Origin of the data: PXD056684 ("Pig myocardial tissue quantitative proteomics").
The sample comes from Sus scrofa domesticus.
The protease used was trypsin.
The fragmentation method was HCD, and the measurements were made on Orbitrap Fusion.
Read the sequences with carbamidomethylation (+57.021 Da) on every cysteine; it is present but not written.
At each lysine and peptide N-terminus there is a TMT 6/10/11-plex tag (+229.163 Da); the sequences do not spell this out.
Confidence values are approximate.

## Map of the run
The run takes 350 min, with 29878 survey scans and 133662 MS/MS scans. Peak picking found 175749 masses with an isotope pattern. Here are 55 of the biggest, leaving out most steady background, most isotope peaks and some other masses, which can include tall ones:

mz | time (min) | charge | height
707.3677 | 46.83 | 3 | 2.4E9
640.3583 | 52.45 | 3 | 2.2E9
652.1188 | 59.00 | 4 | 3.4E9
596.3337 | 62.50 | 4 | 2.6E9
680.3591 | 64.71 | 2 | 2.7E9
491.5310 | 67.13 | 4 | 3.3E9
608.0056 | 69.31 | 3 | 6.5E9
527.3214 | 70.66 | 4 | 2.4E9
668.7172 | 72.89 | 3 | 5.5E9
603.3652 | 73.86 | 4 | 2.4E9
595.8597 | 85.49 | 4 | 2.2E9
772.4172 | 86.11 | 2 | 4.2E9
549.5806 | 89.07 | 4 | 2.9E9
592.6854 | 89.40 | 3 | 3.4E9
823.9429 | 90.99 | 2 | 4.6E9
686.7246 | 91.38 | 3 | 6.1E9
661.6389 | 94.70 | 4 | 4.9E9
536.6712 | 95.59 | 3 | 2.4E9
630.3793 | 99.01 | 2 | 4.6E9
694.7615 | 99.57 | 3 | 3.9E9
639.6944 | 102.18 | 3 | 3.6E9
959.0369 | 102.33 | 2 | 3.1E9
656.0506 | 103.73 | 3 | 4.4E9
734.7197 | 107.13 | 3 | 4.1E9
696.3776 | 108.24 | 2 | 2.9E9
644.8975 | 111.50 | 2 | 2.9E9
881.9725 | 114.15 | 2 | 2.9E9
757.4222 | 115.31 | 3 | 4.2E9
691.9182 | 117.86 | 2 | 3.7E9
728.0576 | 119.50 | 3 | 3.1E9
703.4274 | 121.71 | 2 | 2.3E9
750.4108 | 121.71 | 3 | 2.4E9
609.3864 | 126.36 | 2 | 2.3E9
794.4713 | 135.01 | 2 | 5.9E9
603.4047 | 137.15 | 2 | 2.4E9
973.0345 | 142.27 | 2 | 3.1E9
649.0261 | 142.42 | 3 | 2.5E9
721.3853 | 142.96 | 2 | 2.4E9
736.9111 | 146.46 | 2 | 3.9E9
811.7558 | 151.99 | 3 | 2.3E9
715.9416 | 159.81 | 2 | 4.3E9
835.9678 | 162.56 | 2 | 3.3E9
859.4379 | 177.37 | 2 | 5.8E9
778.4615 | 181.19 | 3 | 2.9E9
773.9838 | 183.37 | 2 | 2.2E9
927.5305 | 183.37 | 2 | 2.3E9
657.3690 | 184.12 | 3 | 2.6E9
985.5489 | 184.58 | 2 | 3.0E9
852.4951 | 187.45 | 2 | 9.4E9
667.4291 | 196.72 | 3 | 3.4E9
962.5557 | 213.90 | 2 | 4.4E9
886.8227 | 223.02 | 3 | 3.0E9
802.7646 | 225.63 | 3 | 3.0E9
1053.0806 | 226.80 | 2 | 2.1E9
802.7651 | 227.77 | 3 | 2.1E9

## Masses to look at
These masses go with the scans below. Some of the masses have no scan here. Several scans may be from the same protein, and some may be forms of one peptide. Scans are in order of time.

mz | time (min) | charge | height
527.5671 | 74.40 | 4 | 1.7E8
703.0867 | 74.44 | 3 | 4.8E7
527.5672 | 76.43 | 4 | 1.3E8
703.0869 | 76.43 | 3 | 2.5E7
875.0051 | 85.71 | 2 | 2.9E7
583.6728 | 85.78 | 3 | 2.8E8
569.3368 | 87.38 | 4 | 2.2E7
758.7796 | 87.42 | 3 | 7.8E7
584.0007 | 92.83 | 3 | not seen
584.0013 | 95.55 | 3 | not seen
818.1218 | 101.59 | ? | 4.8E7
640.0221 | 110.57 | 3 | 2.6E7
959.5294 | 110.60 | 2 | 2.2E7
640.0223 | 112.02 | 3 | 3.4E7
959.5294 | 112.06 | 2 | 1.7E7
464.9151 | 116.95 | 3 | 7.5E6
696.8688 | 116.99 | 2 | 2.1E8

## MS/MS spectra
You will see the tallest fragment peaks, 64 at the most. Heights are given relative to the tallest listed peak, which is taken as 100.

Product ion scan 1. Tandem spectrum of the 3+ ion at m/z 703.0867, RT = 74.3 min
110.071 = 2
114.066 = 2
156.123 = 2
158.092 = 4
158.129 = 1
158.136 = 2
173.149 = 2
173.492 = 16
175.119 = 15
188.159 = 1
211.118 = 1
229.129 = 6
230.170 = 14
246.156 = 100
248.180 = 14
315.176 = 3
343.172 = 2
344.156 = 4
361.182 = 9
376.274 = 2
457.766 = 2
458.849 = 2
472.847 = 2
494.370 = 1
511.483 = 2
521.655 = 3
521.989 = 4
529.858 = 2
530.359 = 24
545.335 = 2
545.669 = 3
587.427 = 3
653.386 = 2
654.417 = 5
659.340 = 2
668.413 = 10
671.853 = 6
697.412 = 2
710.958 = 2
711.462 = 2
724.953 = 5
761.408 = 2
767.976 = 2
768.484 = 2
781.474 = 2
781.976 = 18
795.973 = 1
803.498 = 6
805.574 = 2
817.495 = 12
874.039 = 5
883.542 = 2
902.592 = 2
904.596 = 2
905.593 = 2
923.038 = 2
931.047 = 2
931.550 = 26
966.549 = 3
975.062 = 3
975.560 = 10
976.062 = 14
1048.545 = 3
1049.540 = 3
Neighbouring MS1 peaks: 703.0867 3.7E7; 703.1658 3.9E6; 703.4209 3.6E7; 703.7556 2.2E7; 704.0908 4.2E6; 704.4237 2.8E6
Hits: {"KKDFELNALN(+0.98)AR": "almost certain"}
Protein: Myosin-7 (MYH7, P79293)
Peak annotations: {"y1-NH3+": 158.09, "y1+": 175.12, "y2-NH3+": 229.13, "cleaved tag": 230.17, "y2+": 246.16, "y3-H2O+": 343.17, "y3-NH3+": 344.16, "y3+": 361.18, "b2++": 472.85, "b3++": 530.36, "b1+": 587.43, "y6+": 659.34, "b5++": 668.41, "parent-NH3+++": 697.41, "b6++": 724.95, "b7++": 781.98, "b8++": 817.50, "b9++": 874.04, "b10-NH3++": 923.04, "b10++": 931.55, "y9+": 1048.55, "y9+ isotope": 1049.54}

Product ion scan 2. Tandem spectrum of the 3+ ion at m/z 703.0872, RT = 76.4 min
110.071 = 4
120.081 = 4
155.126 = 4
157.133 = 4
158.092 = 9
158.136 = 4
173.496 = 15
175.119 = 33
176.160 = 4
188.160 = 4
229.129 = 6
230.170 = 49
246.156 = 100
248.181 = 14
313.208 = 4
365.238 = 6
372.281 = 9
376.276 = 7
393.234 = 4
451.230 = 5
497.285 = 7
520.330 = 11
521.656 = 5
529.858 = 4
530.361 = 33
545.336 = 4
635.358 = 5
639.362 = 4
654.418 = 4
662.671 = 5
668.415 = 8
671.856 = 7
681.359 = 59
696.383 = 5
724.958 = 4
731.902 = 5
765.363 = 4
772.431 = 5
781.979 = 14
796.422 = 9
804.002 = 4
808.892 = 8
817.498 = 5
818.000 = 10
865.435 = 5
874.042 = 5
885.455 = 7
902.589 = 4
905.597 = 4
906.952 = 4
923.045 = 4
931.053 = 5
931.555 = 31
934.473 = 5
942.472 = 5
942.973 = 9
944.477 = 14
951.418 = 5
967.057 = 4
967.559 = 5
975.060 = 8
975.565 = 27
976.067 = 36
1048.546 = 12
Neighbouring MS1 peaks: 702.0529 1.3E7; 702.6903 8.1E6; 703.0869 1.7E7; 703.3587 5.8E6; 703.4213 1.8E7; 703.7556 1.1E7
Same precursor as scan 1, but 2 min later. Shared peaks include scan 1's b6++, b7++, b8++, b9++, b10++, y1+, y2+ and y9+.
Hits: {"KKDFELNALN(+0.98)AR": "almost certain"}
Protein: Myosin-7 (MYH7, P79293)
Peak annotations: {"imm(F)": 120.08, "y1-NH3+": 158.09, "y1+": 175.12, "y2-NH3+": 229.13, "cleaved tag": 230.17, "y2+": 246.16, "b3++": 530.36, "b5++": 668.42, "b6++": 724.96, "y7+": 772.43, "b7++": 781.98, "b8++": 817.50, "b8++ isotope": 818.00, "b9++": 874.04, "b10-NH3++": 923.05, "b10++": 931.56, "y9+": 1048.55}

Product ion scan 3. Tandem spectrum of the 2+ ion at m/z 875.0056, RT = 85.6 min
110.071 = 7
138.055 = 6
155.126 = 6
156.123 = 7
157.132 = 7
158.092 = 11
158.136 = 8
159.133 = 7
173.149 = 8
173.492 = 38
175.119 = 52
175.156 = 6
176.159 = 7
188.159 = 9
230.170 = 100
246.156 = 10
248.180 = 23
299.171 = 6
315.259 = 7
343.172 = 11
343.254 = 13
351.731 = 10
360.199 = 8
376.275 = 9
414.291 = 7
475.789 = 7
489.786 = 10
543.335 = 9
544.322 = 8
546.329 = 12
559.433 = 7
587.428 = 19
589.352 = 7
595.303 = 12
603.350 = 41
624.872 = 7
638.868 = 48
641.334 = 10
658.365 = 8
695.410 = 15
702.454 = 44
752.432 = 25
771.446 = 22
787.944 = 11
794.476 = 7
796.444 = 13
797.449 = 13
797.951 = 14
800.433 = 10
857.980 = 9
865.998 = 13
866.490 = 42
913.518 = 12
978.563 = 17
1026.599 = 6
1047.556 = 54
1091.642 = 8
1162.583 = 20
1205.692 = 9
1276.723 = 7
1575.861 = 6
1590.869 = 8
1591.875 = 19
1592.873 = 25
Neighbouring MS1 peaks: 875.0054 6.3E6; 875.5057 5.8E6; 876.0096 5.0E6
Compared with scan 1, the neutral mass is about 358.24 Da lighter. The peaks in common include scan 1's b1+, y1+ and y2+. Moved by the same mass, divided by the ion's charge: scan 1's b10++ to 752.43 (b9++ here).
Hits: {"KDFELNALNAR": "almost certain"}
Protein: Myosin-7 (MYH7, P79293)
Peak annotations: {"y1-NH3+": 158.09, "y1+": 175.12, "cleaved tag": 230.17, "y2+": 246.16, "LNA internal": 299.17, "y3-NH3+": 343.17, "y3+": 360.20, "y5+": 544.32, "b5++": 546.33, "a1+": 559.43, "b1+": 587.43, "b6++": 603.35, "b7++": 638.87, "y6-NH3+": 641.33, "y6+": 658.37, "b8++": 695.41, "b2+": 702.45, "b9++": 752.43, "y7+": 771.45, "b10++": 787.94, "parent-H2O++": 866.00, "parent-NH3++": 866.49, "b4+": 978.56, "y9+": 1047.56, "b5+": 1091.64, "y10+": 1162.58, "b6+": 1205.69, "b7+": 1276.72}

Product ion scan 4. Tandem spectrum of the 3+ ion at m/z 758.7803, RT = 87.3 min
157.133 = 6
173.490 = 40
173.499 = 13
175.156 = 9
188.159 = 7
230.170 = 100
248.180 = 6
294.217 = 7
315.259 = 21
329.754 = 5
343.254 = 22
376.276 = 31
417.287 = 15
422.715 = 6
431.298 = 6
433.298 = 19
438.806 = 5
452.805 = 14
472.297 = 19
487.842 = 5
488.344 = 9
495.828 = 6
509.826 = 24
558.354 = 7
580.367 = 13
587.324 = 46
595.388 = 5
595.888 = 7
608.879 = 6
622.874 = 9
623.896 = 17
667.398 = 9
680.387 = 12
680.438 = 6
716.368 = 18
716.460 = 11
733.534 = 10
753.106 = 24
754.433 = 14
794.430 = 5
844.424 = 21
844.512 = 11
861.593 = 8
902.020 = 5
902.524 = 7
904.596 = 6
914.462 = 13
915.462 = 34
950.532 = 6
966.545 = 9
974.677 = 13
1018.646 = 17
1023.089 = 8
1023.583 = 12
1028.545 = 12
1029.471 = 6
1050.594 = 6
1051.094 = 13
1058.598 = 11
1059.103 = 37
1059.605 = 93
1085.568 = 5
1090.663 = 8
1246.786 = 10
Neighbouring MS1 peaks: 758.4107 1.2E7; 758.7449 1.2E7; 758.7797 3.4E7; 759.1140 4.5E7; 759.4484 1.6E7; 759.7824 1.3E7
Hits: {"IEDEQALGSQLQKK": "almost certain"}
Protein: Myosin-7 (MYH7, P79293)
Peak annotations: {"cleaved tag": 230.17, "a1+": 315.26, "b1+": 343.25, "y1+": 376.28, "y3++": 431.30, "b2+": 472.30, "y4++": 487.84, "b3+": 587.32, "y6++": 595.39, "y6++ isotope": 595.89, "y7++": 623.90, "y8++": 680.44, "b4+": 716.37, "y2+": 733.53, "parent-NH3+++": 753.11, "b5+": 844.42, "y11++": 844.51, "y3+": 861.59, "y12++": 902.02, "y12++ isotope": 902.52, "b6+": 915.46, "y13++": 966.55, "y4+": 974.68, "b7+": 1028.55, "b8+": 1085.57, "y7+": 1246.79}
Looks chimeric with: KVFANPEDCSSFGK/3 at m/z 758.41, with y2+ 433.30, y3+ 580.37, y4+ 667.40, y5+ 754.43, b4+ 904.60, y6+ 914.46, b5+ 1018.65

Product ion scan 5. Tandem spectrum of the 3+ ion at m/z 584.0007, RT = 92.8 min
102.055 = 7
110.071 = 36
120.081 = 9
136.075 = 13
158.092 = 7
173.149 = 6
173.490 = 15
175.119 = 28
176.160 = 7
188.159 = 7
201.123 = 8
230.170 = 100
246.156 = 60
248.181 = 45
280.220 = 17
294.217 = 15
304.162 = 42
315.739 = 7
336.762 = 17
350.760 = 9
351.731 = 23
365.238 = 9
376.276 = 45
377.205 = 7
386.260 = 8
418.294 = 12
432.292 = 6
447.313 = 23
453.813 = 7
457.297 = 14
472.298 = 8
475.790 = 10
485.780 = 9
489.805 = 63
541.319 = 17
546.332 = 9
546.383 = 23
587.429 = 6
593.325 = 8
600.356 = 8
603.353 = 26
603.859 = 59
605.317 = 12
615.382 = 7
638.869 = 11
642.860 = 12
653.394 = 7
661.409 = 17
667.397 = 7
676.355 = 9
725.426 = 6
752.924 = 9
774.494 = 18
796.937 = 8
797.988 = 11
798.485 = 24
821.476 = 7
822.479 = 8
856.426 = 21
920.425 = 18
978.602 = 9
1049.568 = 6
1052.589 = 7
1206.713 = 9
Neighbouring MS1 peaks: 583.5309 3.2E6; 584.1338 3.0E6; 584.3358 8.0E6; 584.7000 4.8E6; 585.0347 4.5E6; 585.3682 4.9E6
Relative to scan 3, this peptide measures about 0.98 Da heavier. The peaks in common include scan 3's b1+, b5++, b6++, b7++, y1+ and y2+. Moved by the same mass, divided by the ion's charge: scan 3's b9++ to 752.92.
Hits: {"KDFELNALN(+0.98)AR": "almost certain"}
Protein: Myosin-7 (MYH7, P79293)
Peak annotations: {"imm(E)": 102.06, "imm(F)": 120.08, "y1-NH3+": 158.09, "y1+": 175.12, "cleaved tag": 230.17, "y2+": 246.16, "b1++": 294.22, "b2++": 351.73, "b5++": 546.33, "b1+": 587.43, "b6++": 603.35, "b7++": 638.87, "b9++": 752.92}

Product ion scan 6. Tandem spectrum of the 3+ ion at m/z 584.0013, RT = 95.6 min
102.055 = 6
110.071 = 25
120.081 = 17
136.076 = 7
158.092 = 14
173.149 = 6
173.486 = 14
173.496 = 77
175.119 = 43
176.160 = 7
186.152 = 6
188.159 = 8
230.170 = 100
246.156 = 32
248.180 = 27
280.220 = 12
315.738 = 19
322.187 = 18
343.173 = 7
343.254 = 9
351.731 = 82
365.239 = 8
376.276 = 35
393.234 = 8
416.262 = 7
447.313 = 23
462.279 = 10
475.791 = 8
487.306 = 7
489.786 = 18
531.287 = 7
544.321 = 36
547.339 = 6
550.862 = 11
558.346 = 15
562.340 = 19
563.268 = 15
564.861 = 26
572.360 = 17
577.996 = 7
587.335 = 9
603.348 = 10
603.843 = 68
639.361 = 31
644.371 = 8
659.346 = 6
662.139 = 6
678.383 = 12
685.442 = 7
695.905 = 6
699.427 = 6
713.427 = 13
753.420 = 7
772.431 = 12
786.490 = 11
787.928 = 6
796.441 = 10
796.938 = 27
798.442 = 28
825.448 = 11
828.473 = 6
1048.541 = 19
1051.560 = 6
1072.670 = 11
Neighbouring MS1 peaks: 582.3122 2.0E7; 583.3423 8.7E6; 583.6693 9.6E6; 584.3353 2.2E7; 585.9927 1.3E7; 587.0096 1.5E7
The same precursor as scan 5, but 3 min later. A modification may sit on another residue here, which would move the fragments between the two sites. Recurring here: that scan's b2++, y1+ and y2+.
Hits: {"KDFELN(+0.98)ALNAR": "almost certain"}
Protein: Myosin-7 (MYH7, P79293)
Peak annotations: {"imm(E)": 102.06, "imm(F)": 120.08, "y1-NH3+": 158.09, "y1+": 175.12, "cleaved tag": 230.17, "y2+": 246.16, "y3-NH3+": 343.17, "b2++": 351.73, "b3-H2O++": 416.26, "b4++": 489.79, "y5+": 544.32, "parent-H2O+++": 578.00, "b6++": 603.84, "b7++": 639.36, "y6+": 659.35, "b8++": 695.91, "y7+": 772.43, "y9+": 1048.54}

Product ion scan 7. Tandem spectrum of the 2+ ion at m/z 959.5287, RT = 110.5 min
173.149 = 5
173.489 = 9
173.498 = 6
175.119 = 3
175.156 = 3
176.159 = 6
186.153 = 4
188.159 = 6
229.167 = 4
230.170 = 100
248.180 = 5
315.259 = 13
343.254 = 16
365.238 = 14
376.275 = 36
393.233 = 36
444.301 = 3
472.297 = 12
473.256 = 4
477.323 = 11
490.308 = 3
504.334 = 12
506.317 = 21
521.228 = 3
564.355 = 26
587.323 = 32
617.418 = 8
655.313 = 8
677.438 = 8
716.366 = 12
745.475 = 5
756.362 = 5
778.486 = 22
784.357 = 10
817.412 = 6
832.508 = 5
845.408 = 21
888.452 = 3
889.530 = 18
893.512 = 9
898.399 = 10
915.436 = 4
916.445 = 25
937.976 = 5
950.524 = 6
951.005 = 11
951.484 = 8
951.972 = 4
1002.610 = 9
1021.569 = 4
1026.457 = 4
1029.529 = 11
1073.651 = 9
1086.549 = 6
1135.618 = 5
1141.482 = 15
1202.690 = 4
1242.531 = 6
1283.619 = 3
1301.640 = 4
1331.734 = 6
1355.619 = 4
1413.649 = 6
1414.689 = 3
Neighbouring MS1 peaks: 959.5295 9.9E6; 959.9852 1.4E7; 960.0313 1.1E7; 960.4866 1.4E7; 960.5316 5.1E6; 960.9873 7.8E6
Compared with scan 4, this peptide measures about 356.28 Da lighter. Recurring here: that scan's b1+, b2+, b3+, b4+ and y1+.
Hits: {"IEDEQ(+0.98)ALGSQLQK": "almost certain"}
Protein: Myosin-7 (MYH7, P79293)
Peak annotations: {"cleaved tag": 230.17, "a1+": 315.26, "b1+": 343.25, "y1+": 376.28, "a2+": 444.30, "b2+": 472.30, "y2+": 504.33, "b3+": 587.32, "y3+": 617.42, "b4+": 716.37, "y4+": 745.48, "a5+": 817.41, "y5+": 832.51, "b5+": 845.41, "a6+": 888.45, "y6+": 889.53, "b6+": 916.45, "parent-H2O++": 950.52, "y7+": 1002.61, "b7+": 1029.53, "y8+": 1073.65, "b8+": 1086.55, "y9+": 1202.69, "b10-H2O+": 1283.62, "b10+": 1301.64, "y10+": 1331.73}

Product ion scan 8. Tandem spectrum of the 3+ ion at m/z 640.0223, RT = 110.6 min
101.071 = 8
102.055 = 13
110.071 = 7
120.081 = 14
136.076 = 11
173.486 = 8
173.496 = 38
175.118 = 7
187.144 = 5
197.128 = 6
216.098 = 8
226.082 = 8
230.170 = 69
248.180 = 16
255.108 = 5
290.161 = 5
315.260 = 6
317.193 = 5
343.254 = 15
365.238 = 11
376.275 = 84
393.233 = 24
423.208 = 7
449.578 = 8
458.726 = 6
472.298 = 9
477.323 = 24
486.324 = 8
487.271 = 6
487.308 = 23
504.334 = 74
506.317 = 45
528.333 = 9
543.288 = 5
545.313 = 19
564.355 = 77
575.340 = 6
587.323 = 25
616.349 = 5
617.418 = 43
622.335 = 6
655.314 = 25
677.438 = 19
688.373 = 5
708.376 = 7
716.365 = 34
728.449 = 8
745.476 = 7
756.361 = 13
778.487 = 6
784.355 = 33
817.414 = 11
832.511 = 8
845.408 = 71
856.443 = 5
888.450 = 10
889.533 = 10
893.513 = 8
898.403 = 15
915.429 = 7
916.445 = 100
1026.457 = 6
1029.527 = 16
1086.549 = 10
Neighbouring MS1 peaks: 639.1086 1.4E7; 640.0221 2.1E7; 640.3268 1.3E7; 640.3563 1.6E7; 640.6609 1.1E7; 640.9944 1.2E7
Same neutral mass as scan 7, at another charge and at about the same time. Shared peaks include scan 7's b7+, b8+, y1+, y2+, y3+, y4+, y5+ and y6+.
Hits: {"IEDEQ(+0.98)ALGSQLQK": "almost certain"}
Protein: Myosin-7 (MYH7, P79293)
Peak annotations: {"imm(Q)": 101.07, "imm(E)": 102.06, "SQ internal": 216.10, "cleaved tag": 230.17, "a1+": 315.26, "b1+": 343.25, "y1+": 376.28, "b2+": 472.30, "y2-H2O+": 486.32, "y2-NH3+": 487.31, "y2+": 504.33, "b3+": 587.32, "y3+": 617.42, "a4+": 688.37, "b4+": 716.37, "y4-NH3+": 728.45, "y4+": 745.48, "a5+": 817.41, "y5+": 832.51, "b5+": 845.41, "a6+": 888.45, "y6+": 889.53, "b6+": 916.45, "b7+": 1029.53, "b8+": 1086.55}

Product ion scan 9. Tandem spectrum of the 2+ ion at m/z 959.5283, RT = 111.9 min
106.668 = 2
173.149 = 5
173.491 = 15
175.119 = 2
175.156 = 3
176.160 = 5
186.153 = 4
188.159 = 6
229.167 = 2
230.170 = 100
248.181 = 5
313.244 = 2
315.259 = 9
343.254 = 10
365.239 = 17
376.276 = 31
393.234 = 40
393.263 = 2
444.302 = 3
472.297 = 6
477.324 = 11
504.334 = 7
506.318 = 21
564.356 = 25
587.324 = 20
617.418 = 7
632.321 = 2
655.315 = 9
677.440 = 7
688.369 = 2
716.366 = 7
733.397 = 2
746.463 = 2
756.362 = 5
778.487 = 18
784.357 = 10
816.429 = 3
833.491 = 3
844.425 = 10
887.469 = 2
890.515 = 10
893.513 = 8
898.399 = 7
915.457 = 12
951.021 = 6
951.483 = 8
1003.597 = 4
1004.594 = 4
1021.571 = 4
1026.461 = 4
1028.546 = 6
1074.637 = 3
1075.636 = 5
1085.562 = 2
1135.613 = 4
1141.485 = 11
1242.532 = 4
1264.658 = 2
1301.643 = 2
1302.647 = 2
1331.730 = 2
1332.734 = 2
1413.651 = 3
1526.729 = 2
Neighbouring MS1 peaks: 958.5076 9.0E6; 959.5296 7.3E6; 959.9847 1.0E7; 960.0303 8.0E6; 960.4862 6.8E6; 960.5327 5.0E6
The same precursor as scan 7. A modification may sit on another residue here, which would move the fragments between the two sites. Shared peaks include scan 7's b2+, b3+, b4+, b10+, y1+, y2+, y3+ and y10+.
Hits: {"IEDEQALGSQ(+0.98)LQK": "almost certain"}
Protein: Myosin-7 (MYH7, P79293)
Peak annotations: {"cleaved tag": 230.17, "a1+": 315.26, "b1+": 343.25, "y1+": 376.28, "a2+": 444.30, "b2+": 472.30, "y2+": 504.33, "b3+": 587.32, "y3+": 617.42, "a4+": 688.37, "b4+": 716.37, "y4+": 746.46, "a5+": 816.43, "y5+": 833.49, "b5+": 844.43, "a6+": 887.47, "y6+": 890.52, "b6+": 915.46, "parent-NH3++": 951.02, "y7+": 1003.60, "y7+ isotope": 1004.59, "b7+": 1028.55, "y8+": 1074.64, "b8+": 1085.56, "b10+": 1301.64, "b10+ isotope": 1302.65, "y10+": 1331.73, "y10+ isotope": 1332.73}

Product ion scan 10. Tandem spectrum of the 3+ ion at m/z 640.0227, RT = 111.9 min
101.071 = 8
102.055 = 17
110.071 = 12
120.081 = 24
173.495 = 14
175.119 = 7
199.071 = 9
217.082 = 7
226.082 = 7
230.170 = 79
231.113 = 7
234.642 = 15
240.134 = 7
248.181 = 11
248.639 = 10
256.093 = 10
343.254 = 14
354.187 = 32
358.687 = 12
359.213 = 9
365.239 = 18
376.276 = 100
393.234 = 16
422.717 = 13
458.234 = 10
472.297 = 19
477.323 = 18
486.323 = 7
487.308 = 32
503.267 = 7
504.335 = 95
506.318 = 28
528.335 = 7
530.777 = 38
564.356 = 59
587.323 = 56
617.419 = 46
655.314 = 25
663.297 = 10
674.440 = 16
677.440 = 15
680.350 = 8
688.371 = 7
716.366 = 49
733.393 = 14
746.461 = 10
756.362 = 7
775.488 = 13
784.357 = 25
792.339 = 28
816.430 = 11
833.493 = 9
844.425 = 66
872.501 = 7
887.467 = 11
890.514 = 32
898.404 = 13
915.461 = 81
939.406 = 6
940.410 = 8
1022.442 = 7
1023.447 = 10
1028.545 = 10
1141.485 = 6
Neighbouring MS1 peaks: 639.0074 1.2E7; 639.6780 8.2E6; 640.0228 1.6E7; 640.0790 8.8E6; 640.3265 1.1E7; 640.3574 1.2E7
The same precursor as scan 8. A modification may sit on another residue here, which would move the fragments between the two sites. The peaks in common include that scan's b1+, b2+, b3+, b4+, y1+, y2+ and y3+.
Hits: {"IEDEQALGSQ(+0.98)LQK": "almost certain"}
Protein: Myosin-7 (MYH7, P79293)
Peak annotations: {"imm(Q)": 101.07, "imm(E)": 102.06, "SQ(+0.98)-H2O internal": 199.07, "SQ(+0.98) internal": 217.08, "cleaved tag": 230.17, "b1+": 343.25, "y1+": 376.28, "b2+": 472.30, "y2-H2O+": 486.32, "y2-NH3+": 487.31, "y2+": 504.34, "b3+": 587.32, "y3+": 617.42, "a4+": 688.37, "b4+": 716.37, "y4+": 746.46, "a5+": 816.43, "y5+": 833.49, "b5+": 844.43, "y6-H2O+": 872.50, "a6+": 887.47, "y6+": 890.51, "b6+": 915.46, "b7+": 1028.55}

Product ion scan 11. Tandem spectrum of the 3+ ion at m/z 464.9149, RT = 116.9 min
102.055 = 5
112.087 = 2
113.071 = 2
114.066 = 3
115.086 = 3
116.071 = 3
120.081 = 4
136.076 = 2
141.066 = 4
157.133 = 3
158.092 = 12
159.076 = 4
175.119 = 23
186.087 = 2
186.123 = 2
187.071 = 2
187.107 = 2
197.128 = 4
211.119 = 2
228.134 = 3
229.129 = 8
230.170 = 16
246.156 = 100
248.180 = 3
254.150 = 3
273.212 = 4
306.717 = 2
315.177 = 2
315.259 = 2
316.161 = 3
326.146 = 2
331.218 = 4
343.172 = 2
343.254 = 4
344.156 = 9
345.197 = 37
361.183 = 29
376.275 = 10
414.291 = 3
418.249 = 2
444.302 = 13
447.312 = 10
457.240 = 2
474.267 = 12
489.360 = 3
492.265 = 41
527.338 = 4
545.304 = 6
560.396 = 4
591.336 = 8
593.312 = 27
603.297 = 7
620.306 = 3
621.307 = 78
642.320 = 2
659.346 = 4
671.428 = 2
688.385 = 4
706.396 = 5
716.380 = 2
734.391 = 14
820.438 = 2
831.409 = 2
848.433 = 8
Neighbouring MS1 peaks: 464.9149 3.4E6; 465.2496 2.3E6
Compared with scan 6, this peptide measures about 357.26 Da lighter. Shared peaks include that scan's y1+, y2+ and y6+.
Hits: {"DFELNALN(+0.98)AR": "almost certain"}
Protein: Myosin-7 (MYH7, P79293)
Peak annotations: {"imm(E)": 102.06, "imm(R-NH3)": 112.09, "imm(F)": 120.08, "y1-NH3+": 158.09, "N(+0.98)A-CO internal": 159.08, "y1+": 175.12, "NA internal": 186.09, "N(+0.98)A internal": 187.07, "LN internal": 228.13, "y2-NH3+": 229.13, "cleaved tag": 230.17, "y2+": 246.16, "y3-H2O+": 343.17, "y3-NH3+": 344.16, "b1+": 345.20, "y3+": 361.18, "y4-NH3+": 457.24, "y4+": 474.27, "b2+": 492.27, "y5+": 545.30, "a3+": 593.31, "b3-H2O+": 603.30, "b3+": 621.31, "y6-NH3+": 642.32, "y6+": 659.35, "a4+": 706.40, "b4-H2O+": 716.38, "b4+": 734.39, "a5+": 820.44, "b5-NH3+": 831.41, "b5+": 848.43}

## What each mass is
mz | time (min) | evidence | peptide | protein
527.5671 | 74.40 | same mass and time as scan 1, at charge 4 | KKDFELNALN(+0.98)AR | MYH7
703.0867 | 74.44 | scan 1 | KKDFELNALN(+0.98)AR | MYH7
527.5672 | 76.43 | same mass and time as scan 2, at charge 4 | KKDFELNALN(+0.98)AR | MYH7
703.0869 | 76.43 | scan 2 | KKDFELNALN(+0.98)AR | MYH7
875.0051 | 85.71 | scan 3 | KDFELNALNAR | MYH7
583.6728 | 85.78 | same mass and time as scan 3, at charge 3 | KDFELNALNAR | MYH7
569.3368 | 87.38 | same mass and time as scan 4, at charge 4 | IEDEQALGSQLQKK | MYH7
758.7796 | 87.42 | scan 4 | IEDEQALGSQLQKK | MYH7
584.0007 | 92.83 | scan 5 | KDFELNALN(+0.98)AR | MYH7
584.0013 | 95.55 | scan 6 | KDFELN(+0.98)ALNAR | MYH7
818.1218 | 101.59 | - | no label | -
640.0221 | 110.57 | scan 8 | IEDEQ(+0.98)ALGSQLQK | MYH7
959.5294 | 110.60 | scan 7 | IEDEQ(+0.98)ALGSQLQK | MYH7
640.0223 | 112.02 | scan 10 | IEDEQALGSQ(+0.98)LQK | MYH7
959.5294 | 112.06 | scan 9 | IEDEQALGSQ(+0.98)LQK | MYH7
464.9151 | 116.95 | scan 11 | DFELNALN(+0.98)AR | MYH7
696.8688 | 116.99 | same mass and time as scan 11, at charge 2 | DFELNALN(+0.98)AR | MYH7

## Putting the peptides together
- Scans 1, 2, 3, 4, 5, 6, 7, 8, 9, 10 and 11: 5 peptides of Myosin-7 (MYH7, P79293). These scans cover residues 1082-1107 of its 1935 residues.